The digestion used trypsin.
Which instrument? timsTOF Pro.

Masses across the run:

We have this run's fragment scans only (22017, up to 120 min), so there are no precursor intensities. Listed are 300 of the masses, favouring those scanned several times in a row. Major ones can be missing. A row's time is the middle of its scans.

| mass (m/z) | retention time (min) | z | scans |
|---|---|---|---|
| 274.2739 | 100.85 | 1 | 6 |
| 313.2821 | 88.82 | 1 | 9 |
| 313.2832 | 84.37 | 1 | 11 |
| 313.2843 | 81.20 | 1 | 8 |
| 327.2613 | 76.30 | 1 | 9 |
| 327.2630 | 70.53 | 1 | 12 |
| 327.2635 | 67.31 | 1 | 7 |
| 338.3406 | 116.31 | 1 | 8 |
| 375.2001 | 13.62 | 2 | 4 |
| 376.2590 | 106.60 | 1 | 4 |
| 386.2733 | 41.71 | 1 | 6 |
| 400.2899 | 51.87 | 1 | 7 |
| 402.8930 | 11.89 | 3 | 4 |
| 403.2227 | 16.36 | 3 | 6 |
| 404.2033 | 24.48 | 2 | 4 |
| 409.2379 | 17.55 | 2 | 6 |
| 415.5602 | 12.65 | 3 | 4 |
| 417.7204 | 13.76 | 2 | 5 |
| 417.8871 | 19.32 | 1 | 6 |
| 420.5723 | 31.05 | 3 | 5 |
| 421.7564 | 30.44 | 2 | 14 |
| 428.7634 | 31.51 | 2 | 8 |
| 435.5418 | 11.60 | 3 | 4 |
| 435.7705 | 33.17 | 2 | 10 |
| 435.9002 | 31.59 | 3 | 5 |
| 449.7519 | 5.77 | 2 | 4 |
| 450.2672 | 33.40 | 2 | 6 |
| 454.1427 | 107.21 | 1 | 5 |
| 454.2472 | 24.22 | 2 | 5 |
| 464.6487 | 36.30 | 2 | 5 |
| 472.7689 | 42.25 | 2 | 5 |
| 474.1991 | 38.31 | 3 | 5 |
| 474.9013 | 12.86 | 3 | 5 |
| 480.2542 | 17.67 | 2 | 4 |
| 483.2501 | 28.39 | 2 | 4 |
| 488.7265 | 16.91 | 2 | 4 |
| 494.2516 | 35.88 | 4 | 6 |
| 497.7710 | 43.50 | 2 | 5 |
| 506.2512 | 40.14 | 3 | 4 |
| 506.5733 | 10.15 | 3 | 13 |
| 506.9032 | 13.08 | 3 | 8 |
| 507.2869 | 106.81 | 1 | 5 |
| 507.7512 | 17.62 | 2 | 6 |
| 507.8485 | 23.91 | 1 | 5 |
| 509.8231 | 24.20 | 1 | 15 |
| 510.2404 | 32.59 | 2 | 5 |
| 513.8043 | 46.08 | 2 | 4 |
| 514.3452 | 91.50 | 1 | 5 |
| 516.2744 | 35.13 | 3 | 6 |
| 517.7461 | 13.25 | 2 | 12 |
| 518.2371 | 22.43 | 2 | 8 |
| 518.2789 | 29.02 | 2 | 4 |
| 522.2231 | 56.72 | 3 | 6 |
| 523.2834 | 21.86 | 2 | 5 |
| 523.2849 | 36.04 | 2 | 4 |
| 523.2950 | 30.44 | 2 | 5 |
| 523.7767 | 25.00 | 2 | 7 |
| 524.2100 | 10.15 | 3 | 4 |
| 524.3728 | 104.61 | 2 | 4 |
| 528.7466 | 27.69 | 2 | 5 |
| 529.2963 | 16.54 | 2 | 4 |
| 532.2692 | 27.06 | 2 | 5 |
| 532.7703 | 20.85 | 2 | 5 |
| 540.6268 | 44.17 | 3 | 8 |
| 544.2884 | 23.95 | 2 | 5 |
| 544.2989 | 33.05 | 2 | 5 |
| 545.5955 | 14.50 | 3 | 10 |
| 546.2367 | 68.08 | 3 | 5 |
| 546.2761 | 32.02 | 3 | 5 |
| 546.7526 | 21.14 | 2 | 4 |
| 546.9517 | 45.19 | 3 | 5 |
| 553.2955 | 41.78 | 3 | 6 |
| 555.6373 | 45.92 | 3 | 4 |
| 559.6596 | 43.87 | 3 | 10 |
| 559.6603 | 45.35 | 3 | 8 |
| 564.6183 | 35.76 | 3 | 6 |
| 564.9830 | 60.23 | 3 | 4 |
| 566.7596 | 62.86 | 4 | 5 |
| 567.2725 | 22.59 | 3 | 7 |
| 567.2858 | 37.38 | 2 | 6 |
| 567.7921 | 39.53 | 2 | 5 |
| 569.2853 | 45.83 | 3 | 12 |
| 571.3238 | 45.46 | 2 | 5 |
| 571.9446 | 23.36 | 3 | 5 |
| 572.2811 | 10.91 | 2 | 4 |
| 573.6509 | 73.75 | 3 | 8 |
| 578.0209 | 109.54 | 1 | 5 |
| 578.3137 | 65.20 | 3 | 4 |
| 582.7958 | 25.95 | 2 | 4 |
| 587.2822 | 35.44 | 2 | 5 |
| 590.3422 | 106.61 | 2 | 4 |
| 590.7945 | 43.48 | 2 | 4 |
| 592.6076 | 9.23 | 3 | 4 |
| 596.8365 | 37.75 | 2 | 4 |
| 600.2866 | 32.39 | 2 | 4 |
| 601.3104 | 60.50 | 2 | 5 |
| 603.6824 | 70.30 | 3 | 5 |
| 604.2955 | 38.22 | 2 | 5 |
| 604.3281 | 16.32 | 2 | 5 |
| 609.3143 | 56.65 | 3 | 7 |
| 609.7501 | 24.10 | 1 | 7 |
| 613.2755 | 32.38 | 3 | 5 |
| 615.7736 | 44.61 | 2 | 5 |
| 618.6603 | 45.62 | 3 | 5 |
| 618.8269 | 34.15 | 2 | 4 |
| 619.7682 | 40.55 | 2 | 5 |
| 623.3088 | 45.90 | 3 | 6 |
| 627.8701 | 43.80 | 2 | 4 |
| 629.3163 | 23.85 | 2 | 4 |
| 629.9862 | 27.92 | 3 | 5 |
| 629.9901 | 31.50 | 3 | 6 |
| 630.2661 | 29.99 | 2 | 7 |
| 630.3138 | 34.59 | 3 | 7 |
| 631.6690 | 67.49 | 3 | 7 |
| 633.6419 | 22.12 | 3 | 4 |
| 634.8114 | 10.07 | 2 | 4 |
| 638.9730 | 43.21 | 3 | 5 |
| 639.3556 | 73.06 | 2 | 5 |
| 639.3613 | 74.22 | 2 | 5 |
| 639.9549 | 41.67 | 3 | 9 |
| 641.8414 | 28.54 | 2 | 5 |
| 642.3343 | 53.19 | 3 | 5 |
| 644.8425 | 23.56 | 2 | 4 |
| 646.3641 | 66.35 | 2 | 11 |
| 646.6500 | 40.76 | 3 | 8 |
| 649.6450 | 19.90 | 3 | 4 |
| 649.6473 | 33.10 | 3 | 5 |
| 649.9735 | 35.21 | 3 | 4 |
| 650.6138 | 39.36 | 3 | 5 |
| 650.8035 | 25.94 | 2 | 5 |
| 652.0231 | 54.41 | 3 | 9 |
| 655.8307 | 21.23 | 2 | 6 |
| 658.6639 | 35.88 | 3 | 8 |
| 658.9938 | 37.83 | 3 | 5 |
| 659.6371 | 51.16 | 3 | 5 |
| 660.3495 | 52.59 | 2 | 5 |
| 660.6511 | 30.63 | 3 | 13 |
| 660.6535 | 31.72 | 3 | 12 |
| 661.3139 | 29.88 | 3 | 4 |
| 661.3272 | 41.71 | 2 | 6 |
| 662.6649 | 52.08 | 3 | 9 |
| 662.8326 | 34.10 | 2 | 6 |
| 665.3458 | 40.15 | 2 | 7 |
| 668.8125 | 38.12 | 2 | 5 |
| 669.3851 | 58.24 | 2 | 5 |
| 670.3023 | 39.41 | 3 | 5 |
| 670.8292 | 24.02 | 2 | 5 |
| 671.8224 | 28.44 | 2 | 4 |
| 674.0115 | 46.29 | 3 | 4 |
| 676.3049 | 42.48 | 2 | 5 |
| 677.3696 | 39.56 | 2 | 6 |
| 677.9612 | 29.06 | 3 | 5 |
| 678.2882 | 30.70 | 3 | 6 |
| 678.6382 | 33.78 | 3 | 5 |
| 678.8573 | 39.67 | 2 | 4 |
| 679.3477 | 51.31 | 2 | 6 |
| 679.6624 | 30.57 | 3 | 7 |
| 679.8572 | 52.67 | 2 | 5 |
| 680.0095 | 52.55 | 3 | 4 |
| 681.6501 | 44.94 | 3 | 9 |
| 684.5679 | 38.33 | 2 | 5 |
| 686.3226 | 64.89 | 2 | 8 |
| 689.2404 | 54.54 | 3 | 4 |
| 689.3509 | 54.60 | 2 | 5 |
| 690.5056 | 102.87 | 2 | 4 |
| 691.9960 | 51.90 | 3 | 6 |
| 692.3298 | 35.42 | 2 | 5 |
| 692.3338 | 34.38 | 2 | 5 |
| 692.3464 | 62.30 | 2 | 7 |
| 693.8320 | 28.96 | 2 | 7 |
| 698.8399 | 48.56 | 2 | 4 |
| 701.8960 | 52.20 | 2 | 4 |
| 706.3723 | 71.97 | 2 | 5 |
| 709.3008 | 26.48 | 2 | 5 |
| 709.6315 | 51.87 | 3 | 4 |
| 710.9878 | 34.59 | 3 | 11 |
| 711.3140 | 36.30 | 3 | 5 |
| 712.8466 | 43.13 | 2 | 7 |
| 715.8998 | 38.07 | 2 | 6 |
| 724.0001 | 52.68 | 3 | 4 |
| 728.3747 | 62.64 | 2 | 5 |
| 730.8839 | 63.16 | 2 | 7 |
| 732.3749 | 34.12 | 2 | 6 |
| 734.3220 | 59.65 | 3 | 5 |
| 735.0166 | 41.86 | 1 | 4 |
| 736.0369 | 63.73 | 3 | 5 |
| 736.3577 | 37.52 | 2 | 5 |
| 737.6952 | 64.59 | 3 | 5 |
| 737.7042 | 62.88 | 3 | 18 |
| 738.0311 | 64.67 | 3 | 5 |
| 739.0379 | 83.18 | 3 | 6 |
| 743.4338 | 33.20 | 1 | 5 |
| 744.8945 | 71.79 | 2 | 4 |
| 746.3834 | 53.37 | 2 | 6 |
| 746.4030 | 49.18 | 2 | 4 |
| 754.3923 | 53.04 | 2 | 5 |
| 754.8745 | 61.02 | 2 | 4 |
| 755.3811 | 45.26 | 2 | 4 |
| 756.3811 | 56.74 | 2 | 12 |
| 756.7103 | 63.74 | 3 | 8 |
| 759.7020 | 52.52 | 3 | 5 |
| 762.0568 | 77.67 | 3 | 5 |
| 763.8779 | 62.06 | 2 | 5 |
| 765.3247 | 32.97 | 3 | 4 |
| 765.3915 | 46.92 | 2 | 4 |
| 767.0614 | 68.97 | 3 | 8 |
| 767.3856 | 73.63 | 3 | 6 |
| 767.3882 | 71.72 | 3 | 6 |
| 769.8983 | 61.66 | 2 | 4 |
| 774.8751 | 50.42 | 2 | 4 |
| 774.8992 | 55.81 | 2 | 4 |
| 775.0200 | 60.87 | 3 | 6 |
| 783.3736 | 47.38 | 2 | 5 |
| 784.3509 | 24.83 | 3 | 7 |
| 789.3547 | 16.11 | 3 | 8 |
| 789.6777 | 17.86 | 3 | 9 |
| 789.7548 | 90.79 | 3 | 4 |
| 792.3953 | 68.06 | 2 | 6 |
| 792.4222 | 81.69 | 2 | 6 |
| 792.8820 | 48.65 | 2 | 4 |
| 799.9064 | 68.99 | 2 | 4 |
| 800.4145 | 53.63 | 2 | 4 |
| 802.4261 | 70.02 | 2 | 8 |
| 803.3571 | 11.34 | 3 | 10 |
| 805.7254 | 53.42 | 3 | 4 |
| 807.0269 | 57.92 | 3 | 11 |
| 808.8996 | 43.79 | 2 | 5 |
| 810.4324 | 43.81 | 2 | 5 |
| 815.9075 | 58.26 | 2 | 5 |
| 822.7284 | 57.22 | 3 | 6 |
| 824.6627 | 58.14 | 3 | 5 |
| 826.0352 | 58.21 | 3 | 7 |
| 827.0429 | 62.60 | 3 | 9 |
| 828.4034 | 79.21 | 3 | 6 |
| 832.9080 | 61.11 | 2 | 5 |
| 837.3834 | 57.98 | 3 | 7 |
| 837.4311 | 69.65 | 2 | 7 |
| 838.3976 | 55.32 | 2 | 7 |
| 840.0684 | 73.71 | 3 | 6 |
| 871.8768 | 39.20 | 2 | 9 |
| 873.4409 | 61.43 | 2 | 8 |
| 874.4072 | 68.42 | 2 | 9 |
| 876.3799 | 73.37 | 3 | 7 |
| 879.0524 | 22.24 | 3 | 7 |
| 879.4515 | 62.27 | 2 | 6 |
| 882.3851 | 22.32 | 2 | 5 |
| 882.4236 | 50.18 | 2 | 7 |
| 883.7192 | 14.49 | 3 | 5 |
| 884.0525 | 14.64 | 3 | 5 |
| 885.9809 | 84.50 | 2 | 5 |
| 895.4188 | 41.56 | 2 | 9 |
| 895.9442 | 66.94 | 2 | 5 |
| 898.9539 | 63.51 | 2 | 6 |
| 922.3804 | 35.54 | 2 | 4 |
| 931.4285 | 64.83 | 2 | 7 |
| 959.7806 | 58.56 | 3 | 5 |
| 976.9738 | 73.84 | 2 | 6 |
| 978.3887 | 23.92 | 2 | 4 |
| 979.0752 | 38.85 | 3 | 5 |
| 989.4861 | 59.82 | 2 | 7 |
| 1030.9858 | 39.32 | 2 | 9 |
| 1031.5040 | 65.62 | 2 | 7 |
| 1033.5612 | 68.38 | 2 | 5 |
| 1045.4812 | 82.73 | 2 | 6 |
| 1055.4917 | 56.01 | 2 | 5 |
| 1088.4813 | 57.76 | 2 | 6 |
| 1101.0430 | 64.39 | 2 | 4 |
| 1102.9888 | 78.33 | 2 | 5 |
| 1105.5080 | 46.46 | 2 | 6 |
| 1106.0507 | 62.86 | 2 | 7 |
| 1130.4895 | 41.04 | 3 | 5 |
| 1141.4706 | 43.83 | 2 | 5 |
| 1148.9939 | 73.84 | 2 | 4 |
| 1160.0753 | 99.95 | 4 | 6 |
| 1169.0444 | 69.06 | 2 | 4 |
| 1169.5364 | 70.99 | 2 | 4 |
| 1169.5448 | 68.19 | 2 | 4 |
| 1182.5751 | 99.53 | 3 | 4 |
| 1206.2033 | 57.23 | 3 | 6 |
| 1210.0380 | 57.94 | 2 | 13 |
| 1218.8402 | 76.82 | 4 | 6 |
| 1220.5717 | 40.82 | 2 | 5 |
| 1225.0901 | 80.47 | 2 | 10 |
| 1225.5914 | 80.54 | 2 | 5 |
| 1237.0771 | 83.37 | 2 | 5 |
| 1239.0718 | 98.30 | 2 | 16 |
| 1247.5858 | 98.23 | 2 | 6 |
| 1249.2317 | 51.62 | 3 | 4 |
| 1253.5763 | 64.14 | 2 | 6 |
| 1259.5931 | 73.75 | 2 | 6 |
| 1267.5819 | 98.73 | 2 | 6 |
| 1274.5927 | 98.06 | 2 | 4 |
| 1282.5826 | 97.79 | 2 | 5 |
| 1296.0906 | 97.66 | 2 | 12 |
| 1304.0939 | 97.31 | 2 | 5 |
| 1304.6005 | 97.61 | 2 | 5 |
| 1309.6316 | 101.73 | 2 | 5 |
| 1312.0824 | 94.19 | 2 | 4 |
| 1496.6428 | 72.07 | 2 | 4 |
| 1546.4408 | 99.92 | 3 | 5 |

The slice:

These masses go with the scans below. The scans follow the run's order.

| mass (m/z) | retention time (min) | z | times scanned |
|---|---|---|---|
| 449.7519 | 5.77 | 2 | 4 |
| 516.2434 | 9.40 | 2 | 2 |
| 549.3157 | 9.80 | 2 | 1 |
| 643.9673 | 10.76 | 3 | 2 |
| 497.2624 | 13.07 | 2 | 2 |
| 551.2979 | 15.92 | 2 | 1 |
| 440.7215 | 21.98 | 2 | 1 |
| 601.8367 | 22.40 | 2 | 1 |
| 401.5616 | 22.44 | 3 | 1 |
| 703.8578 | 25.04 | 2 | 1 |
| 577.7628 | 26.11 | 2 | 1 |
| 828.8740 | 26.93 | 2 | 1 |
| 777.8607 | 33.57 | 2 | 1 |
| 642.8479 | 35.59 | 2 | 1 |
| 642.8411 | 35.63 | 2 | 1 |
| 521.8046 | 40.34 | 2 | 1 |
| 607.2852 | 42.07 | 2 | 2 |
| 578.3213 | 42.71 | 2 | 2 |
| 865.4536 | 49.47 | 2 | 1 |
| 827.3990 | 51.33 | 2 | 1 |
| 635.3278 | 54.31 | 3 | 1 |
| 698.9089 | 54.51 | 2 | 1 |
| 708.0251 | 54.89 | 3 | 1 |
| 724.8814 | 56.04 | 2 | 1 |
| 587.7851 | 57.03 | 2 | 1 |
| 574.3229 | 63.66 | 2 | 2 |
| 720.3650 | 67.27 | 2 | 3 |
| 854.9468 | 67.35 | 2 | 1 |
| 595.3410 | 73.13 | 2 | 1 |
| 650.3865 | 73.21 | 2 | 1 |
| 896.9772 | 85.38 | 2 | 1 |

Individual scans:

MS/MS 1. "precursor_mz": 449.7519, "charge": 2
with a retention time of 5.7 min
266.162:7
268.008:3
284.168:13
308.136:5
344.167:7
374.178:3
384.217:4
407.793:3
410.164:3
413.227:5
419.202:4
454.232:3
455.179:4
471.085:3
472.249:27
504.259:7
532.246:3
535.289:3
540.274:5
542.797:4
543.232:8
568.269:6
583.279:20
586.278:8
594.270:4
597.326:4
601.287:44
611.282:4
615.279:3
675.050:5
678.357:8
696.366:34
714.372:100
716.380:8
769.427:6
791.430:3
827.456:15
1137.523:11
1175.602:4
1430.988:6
Peak assignments:
284.168 y2
472.249 y4
601.287 y5
714.372 y6
827.456 y7
454.232 y4-H2O
583.279 y5-H2O
696.366 y6-H2O
597.326 b6-H2O
Shortlist:
* ALLESTHK - 99%

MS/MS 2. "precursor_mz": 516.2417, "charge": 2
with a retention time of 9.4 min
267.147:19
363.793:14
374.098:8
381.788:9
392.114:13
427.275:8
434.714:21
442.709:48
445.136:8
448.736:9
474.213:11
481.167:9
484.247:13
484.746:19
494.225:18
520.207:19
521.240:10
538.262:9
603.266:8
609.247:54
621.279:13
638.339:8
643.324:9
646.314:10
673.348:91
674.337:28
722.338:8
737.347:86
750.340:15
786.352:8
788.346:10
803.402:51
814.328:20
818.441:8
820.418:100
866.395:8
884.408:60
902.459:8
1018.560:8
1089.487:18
Peak assignments:
494.225 y4
609.247 y5
737.347 y6
884.408 y7
442.709 y7 2+
538.262 b4
814.328 b6
673.348 y6-CH4SO
820.418 y7-CH4SO
866.395 y7-H2O
521.240 b4-NH3
750.340 b6-CH4SO
267.147 a2
484.247 prec-CH4SO 2+
Shortlist:
* FFKDM[Oxidation]EAK - 99%

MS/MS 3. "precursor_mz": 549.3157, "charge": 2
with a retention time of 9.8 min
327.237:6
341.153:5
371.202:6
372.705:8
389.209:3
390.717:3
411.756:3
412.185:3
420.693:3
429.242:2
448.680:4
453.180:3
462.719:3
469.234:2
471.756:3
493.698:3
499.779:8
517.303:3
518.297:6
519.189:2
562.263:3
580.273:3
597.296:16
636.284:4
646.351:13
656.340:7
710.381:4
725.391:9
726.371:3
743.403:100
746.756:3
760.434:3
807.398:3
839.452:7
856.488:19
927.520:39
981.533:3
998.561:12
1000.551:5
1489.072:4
Peak assignments:
517.303 y5
646.351 y6
743.403 y7
856.488 y8
927.520 y9
998.561 y10
499.779 y10 2+
725.391 y7-H2O
726.371 y7-NH3
981.533 y10-NH3
371.202 int. NAGK
412.185 int. PENA
597.296 int. PENAGK
Shortlist:
* VAALPENAGKK - 99%

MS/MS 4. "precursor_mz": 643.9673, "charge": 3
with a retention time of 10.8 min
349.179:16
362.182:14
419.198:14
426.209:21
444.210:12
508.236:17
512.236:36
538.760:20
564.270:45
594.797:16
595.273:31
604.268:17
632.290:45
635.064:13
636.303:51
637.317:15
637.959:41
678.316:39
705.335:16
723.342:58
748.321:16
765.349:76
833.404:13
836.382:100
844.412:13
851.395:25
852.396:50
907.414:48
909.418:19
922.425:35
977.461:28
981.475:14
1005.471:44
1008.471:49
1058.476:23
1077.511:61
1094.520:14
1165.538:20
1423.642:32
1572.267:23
Peak assignments:
349.179 y3
564.270 y6
678.316 y7
765.349 y8
836.382 y9
907.414 y10
1008.471 y11
636.303 b6
723.342 b7
851.395 b8
426.209 b8 2+
922.425 b9
512.236 b10 2+
1094.520 b11
1165.538 b12
1423.642 b15
748.321 y8-NH3
595.273 y13-H2O 2+
705.335 b7-H2O
833.404 b8-H2O
1005.471 b10-H2O
1077.511 b11-NH3
538.760 b11-H2O 2+
637.959 prec-H2O 3+
Shortlist:
* SRAYSASQATAASNGASSSR - 99%

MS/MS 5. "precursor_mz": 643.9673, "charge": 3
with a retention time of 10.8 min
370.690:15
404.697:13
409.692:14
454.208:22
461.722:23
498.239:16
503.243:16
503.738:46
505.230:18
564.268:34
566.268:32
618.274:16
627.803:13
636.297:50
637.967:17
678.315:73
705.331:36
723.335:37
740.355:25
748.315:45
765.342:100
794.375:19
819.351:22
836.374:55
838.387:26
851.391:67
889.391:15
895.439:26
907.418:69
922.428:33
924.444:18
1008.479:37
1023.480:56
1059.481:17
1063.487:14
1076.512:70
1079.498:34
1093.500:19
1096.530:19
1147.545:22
Same precursor as scan 4 and at about the same time. The peaks in common include that scan's b8, b9, y6, y7, y8, y9, y10 and y11.
Peak assignments:
564.268 y6
678.315 y7
765.342 y8
836.374 y9
907.418 y10
454.208 y10 2+
1008.479 y11
1079.498 y12
636.297 b6
723.335 b7
851.391 b8
922.428 b9
461.722 b9 2+
1023.480 b10
748.315 y8-NH3
819.351 y9-NH3
409.692 y9-H2O 2+
889.391 y10-H2O
705.331 b7-H2O
503.243 b10-H2O 2+
503.738 b10-NH3 2+
1076.512 b11-H2O
1147.545 b12-H2O
618.274 b13-NH3 2+
637.967 prec-H2O 3+
Shortlist:
* SRAYSASQATAASNGASSSR - 90%

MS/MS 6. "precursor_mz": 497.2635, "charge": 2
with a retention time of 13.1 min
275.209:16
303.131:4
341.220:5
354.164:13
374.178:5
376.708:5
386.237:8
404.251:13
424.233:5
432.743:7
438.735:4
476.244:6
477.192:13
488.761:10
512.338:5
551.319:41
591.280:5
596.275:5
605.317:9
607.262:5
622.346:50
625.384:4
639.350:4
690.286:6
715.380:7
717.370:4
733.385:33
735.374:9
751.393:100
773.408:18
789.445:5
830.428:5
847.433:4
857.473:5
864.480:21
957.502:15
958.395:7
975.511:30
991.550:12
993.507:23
Peak assignments:
275.209 y2
404.251 y3
551.319 y4
622.346 y5
751.393 y6
864.480 y7
432.743 y7 2+
847.433 b7
386.237 y3-H2O
733.385 y6-H2O
424.233 y7-NH3 2+
354.164 b3-H2O
488.761 prec-NH3 2+
Shortlist:
* EIEAFEKK - 99%

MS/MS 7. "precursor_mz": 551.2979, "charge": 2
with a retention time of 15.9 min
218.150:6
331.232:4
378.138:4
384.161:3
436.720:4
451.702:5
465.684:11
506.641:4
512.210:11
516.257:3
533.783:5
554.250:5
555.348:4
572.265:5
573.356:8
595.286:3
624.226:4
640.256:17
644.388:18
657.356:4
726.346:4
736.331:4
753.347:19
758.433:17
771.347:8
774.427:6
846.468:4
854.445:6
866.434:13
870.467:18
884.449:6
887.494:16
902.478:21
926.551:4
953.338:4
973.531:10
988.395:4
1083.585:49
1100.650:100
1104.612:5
Peak assignments:
218.150 y2
331.232 y3
573.356 y5
644.388 y6
758.433 y7
902.478 y9
973.531 y10
771.347 b8
884.449 b9
555.348 y5-H2O
512.210 b6-NH3
640.256 b7-H2O
753.347 b8-H2O
866.434 b9-H2O
Shortlist:
* QAGSNAEIIAK - 99%

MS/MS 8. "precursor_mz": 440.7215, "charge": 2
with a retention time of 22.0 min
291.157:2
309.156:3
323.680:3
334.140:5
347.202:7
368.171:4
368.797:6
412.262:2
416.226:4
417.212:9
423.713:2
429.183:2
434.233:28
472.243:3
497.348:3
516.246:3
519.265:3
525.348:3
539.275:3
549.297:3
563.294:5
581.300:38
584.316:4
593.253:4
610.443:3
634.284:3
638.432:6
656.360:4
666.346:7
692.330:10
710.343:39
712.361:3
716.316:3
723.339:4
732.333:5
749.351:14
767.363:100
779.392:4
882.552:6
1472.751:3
Peak assignments:
347.202 y3
434.233 y4
581.300 y5
291.157 y5 2+
710.343 y6
767.363 y7
416.226 y4-H2O
563.294 y5-H2O
692.330 y6-H2O
749.351 y7-H2O
516.246 b5-H2O
334.140 int. GEF
Shortlist:
* LGEFSATR - 90%

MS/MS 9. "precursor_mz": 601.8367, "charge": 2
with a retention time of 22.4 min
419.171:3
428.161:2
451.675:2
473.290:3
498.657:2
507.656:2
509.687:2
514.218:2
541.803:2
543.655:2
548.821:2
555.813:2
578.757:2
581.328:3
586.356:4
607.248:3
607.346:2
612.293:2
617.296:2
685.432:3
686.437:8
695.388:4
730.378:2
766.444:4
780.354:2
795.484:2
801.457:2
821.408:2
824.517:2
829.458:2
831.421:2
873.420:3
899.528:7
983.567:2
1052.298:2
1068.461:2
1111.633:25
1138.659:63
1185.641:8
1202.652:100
Peak assignments:
473.290 y5
586.356 y6
685.432 y7
899.528 y9
419.171 b3
617.296 b5
730.378 b6
829.458 b7
801.457 a7
Shortlist:
* M[Oxidation]RDVVIVAAGR - 90%

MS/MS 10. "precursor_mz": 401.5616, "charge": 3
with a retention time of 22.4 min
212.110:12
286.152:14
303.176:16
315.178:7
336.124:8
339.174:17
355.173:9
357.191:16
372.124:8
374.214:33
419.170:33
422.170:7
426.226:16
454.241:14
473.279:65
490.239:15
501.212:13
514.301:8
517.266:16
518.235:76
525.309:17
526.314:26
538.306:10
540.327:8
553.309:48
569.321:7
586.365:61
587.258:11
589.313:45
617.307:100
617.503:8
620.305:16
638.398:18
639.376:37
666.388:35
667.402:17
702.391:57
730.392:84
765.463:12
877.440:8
Same neutral mass as scan 9, in a different charge state and at about the same time. Shared peaks include scan 9's b3, b5, b6, y5 and y6.
Peak assignments:
303.176 y3
374.214 y4
473.279 y5
586.365 y6
419.170 b3
518.235 b4
617.307 b5
730.392 b6
286.152 y3-NH3
357.191 y4-NH3
355.173 b3-CH4SO
454.241 b4-CH4SO
501.212 b4-NH3
553.309 b5-CH4SO
666.388 b6-CH4SO
765.463 b7-CH4SO
490.239 a4
589.313 a5
702.391 a6
Shortlist:
* M[Oxidation]RDVVIVAAGR - 99%

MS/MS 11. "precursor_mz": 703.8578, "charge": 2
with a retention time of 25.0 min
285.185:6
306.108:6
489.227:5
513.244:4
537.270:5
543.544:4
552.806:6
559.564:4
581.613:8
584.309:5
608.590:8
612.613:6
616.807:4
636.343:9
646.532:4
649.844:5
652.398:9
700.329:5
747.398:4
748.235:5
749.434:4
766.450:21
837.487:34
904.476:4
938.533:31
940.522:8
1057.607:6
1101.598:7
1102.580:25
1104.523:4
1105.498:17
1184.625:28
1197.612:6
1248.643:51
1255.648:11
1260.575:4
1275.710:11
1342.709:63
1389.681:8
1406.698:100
Peak assignments:
766.450 y7
837.487 y8
938.533 y9
1101.598 y10
1248.643 y11
306.108 b3
749.434 y7-NH3
1184.625 y11-CH4SO
1406.698 prec
Shortlist:
* SAM[Oxidation]YTANHLVGVK - 99%

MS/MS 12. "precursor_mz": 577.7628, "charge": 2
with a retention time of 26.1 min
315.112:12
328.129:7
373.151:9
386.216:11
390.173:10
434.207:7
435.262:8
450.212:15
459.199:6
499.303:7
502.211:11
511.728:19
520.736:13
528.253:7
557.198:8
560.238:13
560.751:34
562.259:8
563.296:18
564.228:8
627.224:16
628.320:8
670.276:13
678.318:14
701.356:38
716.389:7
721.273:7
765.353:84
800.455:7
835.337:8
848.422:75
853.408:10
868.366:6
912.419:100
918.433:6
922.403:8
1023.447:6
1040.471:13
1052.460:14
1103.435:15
Peak assignments:
450.212 y3
563.296 y4
678.318 y5
765.353 y6
912.419 y7
1040.471 y8
520.736 y8 2+
390.173 b3
701.356 y6-CH4SO
848.422 y7-CH4SO
1023.447 y8-NH3
511.728 y8-H2O 2+
373.151 b3-NH3
459.199 b4-H2O
835.337 b7-NH3
Shortlist:
* NQFSDLM[Oxidation]QR - 99%

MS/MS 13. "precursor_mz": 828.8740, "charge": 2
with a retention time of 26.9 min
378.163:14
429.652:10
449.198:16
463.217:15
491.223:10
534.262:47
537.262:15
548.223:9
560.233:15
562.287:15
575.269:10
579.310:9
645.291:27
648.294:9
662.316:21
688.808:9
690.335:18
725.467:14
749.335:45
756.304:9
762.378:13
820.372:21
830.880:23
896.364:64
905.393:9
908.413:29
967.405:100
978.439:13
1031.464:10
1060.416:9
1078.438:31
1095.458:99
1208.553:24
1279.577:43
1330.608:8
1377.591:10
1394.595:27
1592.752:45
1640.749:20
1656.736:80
Peak assignments:
534.262 y5
662.316 y6
749.335 y7
896.364 y8
967.405 y9
1095.458 y10
1208.553 y11
1279.577 y12
1394.595 y13
378.163 b3
449.198 b4
562.287 b5
690.335 b6
908.413 b8
645.291 y6-NH3
1031.464 y10-CH4SO
1078.438 y10-NH3
1330.608 y13-CH4SO
1377.591 y13-NH3
688.808 y13-H2O 2+
978.439 b9-NH3
820.372 prec-NH3 2+
1656.736 prec
Shortlist:
* YVDALQAM[Oxidation]SQSDNAK - 99%

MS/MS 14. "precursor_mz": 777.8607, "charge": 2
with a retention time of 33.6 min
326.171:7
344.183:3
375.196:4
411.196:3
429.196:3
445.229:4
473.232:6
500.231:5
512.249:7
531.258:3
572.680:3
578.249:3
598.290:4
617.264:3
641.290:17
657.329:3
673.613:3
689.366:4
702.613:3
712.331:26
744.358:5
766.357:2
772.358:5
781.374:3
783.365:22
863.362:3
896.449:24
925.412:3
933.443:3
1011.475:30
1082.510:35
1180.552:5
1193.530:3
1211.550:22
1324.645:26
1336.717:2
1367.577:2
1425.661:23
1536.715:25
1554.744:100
Peak assignments: -
Shortlist: no peptide assigned

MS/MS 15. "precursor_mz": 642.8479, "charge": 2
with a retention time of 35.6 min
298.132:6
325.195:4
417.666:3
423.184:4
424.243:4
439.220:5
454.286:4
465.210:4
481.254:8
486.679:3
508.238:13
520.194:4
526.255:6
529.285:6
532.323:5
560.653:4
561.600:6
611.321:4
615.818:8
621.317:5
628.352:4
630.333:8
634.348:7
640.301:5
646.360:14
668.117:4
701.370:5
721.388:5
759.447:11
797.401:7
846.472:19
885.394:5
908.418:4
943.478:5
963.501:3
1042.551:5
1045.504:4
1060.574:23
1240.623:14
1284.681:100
Peak assignments:
532.323 y4
646.360 y5
759.447 y6
846.472 y7
481.254 y8 2+
1060.574 y9
439.220 b4
526.255 b5
628.352 y5-H2O
943.478 y8-H2O
1042.551 y9-H2O
508.238 b5-H2O
621.317 b6-H2O
634.348 prec-NH3 2+
Shortlist:
* [Gln->pyro-Glu]-QLVDSINTQRK - 99%

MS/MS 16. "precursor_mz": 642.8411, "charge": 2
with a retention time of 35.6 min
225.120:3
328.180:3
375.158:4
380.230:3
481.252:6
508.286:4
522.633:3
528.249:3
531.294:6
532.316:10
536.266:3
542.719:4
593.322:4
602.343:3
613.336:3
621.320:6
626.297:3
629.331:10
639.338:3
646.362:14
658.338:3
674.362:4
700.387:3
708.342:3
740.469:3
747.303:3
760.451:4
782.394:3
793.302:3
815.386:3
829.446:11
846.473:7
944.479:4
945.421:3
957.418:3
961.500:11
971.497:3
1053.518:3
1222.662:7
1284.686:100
The same precursor as scan 15 and at about the same time. The peaks in common include that scan's y4, y5, y7 and y8 2+.
Peak assignments:
532.316 y4
646.362 y5
380.230 y6 2+
846.473 y7
961.500 y8
481.252 y8 2+
225.120 b2
639.338 b6
629.331 y5-NH3
829.446 y7-NH3
944.479 y8-NH3
621.320 b6-H2O
1284.686 prec
Shortlist:
* [Gln->pyro-Glu]-QLVDSINTQRK - 99%

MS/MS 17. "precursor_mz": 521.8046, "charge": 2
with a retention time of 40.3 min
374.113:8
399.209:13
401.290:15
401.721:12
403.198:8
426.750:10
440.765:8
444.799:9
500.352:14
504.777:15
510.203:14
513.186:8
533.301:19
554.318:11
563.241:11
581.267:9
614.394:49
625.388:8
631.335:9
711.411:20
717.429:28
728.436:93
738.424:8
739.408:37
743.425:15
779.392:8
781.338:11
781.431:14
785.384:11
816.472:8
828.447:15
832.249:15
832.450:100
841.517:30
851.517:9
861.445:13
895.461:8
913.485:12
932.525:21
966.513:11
Peak assignments:
500.352 y4
614.394 y5
728.436 y6
841.517 y7
711.411 y6-NH3
Shortlist:
* SNLNNVLLR - 95%

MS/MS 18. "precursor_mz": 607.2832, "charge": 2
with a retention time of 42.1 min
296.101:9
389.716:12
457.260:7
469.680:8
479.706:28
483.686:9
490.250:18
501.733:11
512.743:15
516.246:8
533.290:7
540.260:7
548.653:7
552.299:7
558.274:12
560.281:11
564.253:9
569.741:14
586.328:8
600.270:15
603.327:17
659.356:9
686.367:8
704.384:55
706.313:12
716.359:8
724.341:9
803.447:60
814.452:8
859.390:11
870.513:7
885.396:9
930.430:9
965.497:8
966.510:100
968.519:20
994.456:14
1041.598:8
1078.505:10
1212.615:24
Peak assignments:
490.250 y4
603.327 y5
704.384 y6
803.447 y7
966.510 y8
724.341 b6
686.367 y6-H2O
706.313 b6-H2O
Shortlist:
* SC[Carbamidomethyl]YVTLEDVK - 99%

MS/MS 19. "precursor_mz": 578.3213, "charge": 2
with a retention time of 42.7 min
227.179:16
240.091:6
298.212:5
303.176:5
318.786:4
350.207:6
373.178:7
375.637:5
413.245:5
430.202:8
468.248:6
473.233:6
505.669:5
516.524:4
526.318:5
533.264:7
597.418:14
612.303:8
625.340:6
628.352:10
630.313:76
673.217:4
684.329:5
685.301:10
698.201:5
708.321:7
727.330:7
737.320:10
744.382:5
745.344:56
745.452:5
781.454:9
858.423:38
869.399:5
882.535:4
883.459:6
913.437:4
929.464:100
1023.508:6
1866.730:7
Peak assignments:
303.176 y3
533.264 y5
630.313 y6
745.344 y7
373.178 y7 2+
858.423 y8
929.464 y9
227.179 b2
298.212 b3
526.318 b5
612.303 y6-H2O
727.330 y7-H2O
Shortlist:
* LIAIDPETGAR - 99%

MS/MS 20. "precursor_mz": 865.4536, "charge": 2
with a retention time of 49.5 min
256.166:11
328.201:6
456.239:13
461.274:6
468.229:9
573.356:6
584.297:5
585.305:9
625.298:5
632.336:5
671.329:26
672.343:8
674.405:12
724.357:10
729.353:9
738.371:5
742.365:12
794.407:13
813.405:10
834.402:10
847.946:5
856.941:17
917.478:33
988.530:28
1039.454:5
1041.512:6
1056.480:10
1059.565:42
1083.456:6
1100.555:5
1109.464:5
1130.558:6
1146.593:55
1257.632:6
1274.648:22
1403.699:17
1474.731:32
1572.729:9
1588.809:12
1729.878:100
Peak assignments:
573.356 y5
674.405 y6
917.478 y8
988.530 y9
1059.565 y10
1146.593 y11
1274.648 y12
1403.699 y13
1474.731 y14
794.407 y15 2+
256.166 b3
456.239 b5
584.297 b6
671.329 b7
742.365 b8
813.405 b9
1056.480 b11
1257.632 y12-NH3
729.353 y14-NH3 2+
724.357 b8-H2O
1039.454 b11-NH3
856.941 prec-NH3 2+
1729.878 prec
Shortlist:
* AALAEQSAANETLEIAK - 99%

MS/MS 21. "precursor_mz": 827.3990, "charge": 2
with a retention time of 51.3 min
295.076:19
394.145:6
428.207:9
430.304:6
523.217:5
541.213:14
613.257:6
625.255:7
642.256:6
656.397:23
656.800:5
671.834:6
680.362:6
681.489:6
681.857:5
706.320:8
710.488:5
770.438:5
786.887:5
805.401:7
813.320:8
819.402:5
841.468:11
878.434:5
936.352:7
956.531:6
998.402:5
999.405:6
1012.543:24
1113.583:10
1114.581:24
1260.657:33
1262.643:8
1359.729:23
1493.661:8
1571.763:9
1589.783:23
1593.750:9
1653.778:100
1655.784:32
Peak assignments:
430.304 y4
656.397 y6
770.438 y7
841.468 y8
1012.543 y10
1113.583 y11
1260.657 y12
1359.729 y13
680.362 y13 2+
295.076 b2
394.145 b3
541.213 b4
642.256 b5
813.320 b7
998.402 b9
999.405 b9 isotope
Shortlist:
* M[Oxidation]M[Oxidation]VFTGNANPELGLK - 99%

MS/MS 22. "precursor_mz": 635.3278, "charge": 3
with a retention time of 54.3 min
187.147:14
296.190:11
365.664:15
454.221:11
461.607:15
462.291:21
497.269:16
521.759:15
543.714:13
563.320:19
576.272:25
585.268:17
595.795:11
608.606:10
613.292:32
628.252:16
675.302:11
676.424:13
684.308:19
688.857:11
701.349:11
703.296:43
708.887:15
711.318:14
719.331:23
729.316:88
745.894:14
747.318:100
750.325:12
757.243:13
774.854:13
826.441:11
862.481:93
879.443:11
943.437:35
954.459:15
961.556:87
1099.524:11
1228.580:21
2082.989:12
Peak assignments:
462.291 y4
676.424 y6
862.481 y8
961.556 y9
747.318 b6
943.437 b8
521.759 b9 2+
1099.524 b10
1228.580 b11
879.443 b16 2+
628.252 b5-H2O
729.316 b6-H2O
719.331 a6
Shortlist:
* [Carbamidomethyl]-DRESTTPVVGEITLTTK - 25%

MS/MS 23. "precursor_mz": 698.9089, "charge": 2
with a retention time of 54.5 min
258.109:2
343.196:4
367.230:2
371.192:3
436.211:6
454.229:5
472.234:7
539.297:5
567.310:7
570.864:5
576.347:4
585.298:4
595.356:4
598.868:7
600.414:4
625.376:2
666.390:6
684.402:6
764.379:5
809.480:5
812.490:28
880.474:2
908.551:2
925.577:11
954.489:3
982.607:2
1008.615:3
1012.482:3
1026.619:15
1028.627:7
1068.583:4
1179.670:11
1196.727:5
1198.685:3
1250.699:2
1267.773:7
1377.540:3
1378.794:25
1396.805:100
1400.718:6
Peak assignments:
600.414 y5
812.490 y7
925.577 y8
1026.619 y9
1196.727 y11
598.868 y11 2+
1267.773 y12
258.109 b3
371.192 b4
472.234 b5
1179.670 b11
1250.699 b12
908.551 y8-NH3
1008.615 y9-H2O
625.376 y12-H2O 2+
454.229 b5-H2O
567.310 b6-H2O
343.196 a4
1396.805 prec
595.356 int. PDRLI
666.390 int. PDRLIA
Shortlist:
* EAGLTIPDRLIAK - 99%

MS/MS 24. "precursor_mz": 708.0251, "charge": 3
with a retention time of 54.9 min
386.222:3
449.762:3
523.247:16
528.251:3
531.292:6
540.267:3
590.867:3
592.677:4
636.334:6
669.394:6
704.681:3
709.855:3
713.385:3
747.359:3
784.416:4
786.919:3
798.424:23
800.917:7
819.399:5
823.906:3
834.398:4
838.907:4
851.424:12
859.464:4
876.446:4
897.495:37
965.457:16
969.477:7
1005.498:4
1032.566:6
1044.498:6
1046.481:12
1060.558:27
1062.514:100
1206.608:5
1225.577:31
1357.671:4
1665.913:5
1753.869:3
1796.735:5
Peak assignments:
523.247 y5
636.334 y6
851.424 y8
965.457 y9
1062.514 y10
1225.577 y11
969.477 y18 2+
669.394 b7
798.424 b8
897.495 b9
1060.558 b10
747.359 y7-NH3
834.398 y8-NH3
1044.498 y10-H2O
1032.566 a10
Shortlist:
* LAGKAEVEVYPNSQLFGDGK - 90%

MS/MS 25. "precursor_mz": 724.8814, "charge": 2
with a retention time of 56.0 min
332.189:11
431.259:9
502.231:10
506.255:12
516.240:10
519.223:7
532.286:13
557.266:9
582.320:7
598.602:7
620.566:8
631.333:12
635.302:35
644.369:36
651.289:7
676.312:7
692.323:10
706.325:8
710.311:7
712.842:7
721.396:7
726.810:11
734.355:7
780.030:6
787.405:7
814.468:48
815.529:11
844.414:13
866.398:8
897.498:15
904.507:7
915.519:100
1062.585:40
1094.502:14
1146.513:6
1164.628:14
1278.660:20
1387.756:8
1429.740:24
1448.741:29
Peak assignments:
332.189 y3
431.259 y4
644.369 y7
814.468 y9
915.519 y10
1062.585 y11
582.320 y12 2+
1278.660 y13
635.302 b6
692.323 b7
897.498 y10-H2O
516.240 b5-H2O
844.414 b9-H2O
Shortlist:
* AVDTFTGIGGVVGQK - 99%

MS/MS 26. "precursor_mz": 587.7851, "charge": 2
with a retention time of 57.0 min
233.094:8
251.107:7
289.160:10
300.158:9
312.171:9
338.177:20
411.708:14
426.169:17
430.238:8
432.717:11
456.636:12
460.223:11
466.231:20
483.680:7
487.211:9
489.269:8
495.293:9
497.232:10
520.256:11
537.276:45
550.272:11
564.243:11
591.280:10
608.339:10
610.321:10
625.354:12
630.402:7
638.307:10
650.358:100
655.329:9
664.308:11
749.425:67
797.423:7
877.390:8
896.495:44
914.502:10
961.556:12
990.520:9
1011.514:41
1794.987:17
Peak assignments:
338.177 y2
466.231 y3
537.276 y4
650.358 y5
749.425 y6
896.495 y7
1011.514 y8
426.169 b3
638.307 b5
520.256 y4-NH3
251.107 a2
610.321 a5
Shortlist:
* YDFVIAQYR - 90%

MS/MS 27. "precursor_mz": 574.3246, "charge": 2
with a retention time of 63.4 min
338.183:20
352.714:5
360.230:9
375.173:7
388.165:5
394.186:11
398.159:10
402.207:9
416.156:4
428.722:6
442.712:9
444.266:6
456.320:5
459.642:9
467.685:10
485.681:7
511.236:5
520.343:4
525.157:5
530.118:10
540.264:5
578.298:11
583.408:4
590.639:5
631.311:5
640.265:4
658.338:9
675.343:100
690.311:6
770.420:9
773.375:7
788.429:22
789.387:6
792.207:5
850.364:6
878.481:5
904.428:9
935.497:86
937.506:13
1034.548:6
Peak assignments:
578.298 y5
675.343 y6
338.183 y6 2+
788.429 y7
935.497 y8
360.230 b3
770.420 y7-H2O
416.156 int. PGC[Carbamidomethyl]T
Shortlist:
* LVFLPGC[Carbamidomethyl]TLK - 90%

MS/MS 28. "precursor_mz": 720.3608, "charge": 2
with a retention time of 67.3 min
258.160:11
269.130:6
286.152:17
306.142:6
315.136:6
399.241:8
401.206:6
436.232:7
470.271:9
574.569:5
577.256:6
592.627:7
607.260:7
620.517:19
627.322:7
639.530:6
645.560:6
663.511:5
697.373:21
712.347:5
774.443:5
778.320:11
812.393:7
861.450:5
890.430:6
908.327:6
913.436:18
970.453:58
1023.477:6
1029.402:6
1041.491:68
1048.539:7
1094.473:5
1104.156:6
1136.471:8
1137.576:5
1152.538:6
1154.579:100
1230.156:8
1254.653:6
Peak assignments:
697.373 y5
812.393 y6
913.436 y7
970.453 y8
1041.491 y9
1154.579 y10
627.322 y11 2+
286.152 b2
399.241 b3
470.271 b4
1023.477 y9-H2O
258.160 a2
Shortlist:
* WVLAGTDYVYPR - 99%

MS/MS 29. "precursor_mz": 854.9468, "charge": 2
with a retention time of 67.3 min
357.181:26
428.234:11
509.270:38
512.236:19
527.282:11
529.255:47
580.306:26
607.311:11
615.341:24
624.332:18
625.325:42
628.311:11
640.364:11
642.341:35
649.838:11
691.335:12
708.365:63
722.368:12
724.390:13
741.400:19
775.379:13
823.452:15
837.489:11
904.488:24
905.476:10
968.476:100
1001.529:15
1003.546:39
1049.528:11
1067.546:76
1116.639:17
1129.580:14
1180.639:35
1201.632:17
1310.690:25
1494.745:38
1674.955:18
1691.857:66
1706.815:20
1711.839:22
Peak assignments:
509.270 y5
580.306 y6
708.365 y7
968.476 y9
1067.546 y10
1180.639 y11
1494.745 y14
529.255 b5
642.341 b6
741.400 b7
1001.529 b9
1129.580 b10
691.335 y7-NH3
1003.546 y10-CH4SO
1049.528 y10-H2O
1116.639 y11-CH4SO
512.236 b5-NH3
624.332 b6-H2O
625.325 b6-NH3
724.390 b7-NH3
Shortlist:
* TLANEIVLM[Oxidation]QAGSAFK - 90%

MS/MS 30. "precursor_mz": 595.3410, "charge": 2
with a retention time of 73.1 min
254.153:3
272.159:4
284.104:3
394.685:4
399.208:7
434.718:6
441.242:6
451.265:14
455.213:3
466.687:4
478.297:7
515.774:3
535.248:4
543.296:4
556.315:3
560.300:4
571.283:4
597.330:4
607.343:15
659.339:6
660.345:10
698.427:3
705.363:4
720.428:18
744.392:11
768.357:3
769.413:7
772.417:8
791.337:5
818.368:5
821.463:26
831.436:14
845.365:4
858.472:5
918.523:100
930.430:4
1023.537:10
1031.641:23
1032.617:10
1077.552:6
Peak assignments:
478.297 y4
607.343 y5
720.428 y6
821.463 y7
918.523 y8
272.159 b3
254.153 b3-H2O
659.339 int. PTIEFA
Shortlist:
* ASLPTIEFALK - 99%

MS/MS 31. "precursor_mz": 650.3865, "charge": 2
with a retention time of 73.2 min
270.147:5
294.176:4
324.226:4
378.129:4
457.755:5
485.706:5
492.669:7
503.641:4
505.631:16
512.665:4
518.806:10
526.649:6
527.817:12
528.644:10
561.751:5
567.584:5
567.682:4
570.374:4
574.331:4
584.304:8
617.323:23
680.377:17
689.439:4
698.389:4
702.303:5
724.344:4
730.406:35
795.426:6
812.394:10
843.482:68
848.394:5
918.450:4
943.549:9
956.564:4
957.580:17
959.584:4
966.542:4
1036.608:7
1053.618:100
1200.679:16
Peak assignments:
617.323 y5
730.406 y6
843.482 y7
956.564 y8
1053.618 y9
1200.679 y10
570.374 b5
1036.608 y9-NH3
518.806 y9-NH3 2+
324.226 int. PIL
Shortlist:
* VFPILINENLK - 99%

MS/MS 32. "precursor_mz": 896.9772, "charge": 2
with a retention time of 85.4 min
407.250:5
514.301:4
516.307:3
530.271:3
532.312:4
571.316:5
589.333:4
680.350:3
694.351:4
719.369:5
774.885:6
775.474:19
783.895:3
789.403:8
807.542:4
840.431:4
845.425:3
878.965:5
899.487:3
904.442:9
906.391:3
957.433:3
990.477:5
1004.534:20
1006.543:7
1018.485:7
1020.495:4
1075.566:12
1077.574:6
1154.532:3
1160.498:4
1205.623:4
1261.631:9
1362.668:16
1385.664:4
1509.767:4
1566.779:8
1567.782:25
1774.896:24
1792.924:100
Peak assignments:
775.474 y7
1004.534 y9
1075.566 y10
1261.631 y12
1362.668 y13
1509.767 y14
1566.779 y15
783.895 y15 2+
840.431 y16 2+
532.312 b5
589.333 b6
789.403 b8
904.442 b9
1018.485 b10
774.885 y15-H2O 2+
514.301 b5-H2O
571.316 b6-H2O
Shortlist:
* LIGFTGEADNPTGILFK - 99%

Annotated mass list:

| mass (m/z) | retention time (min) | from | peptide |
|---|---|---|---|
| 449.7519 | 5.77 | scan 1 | ALLESTHK |
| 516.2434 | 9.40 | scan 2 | FFKDM[Oxidation]EAK |
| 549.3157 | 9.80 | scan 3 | VAALPENAGKK |
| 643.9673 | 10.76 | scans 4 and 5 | SRAYSASQATAASNGASSSR |
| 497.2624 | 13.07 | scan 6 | EIEAFEKK |
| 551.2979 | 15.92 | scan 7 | QAGSNAEIIAK |
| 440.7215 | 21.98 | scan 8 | LGEFSATR |
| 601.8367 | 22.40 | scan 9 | M[Oxidation]RDVVIVAAGR |
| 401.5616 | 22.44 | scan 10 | M[Oxidation]RDVVIVAAGR |
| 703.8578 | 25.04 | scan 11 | SAM[Oxidation]YTANHLVGVK |
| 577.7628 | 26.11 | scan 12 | NQFSDLM[Oxidation]QR |
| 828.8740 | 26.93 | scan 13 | YVDALQAM[Oxidation]SQSDNAK |
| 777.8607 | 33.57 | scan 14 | unassigned |
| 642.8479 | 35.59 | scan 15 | [Gln->pyro-Glu]-QLVDSINTQRK |
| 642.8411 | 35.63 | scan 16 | [Gln->pyro-Glu]-QLVDSINTQRK |
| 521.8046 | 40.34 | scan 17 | SNLNNVLLR |
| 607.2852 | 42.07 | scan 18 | SC[Carbamidomethyl]YVTLEDVK |
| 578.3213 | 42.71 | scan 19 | LIAIDPETGAR |
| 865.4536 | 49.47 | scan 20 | AALAEQSAANETLEIAK |
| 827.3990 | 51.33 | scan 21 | M[Oxidation]M[Oxidation]VFTGNANPELGLK |
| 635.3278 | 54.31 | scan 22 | [Carbamidomethyl]-DRESTTPVVGEITLTTK (only a guess) |
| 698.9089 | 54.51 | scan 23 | EAGLTIPDRLIAK |
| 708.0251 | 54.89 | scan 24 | LAGKAEVEVYPNSQLFGDGK |
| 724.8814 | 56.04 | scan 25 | AVDTFTGIGGVVGQK |
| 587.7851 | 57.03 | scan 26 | YDFVIAQYR |
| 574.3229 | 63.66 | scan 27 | LVFLPGC[Carbamidomethyl]TLK |
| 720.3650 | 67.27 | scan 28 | WVLAGTDYVYPR |
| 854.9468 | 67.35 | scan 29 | TLANEIVLM[Oxidation]QAGSAFK |
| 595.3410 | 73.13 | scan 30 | ASLPTIEFALK |
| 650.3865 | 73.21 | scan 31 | VFPILINENLK |
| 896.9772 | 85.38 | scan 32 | LIGFTGEADNPTGILFK |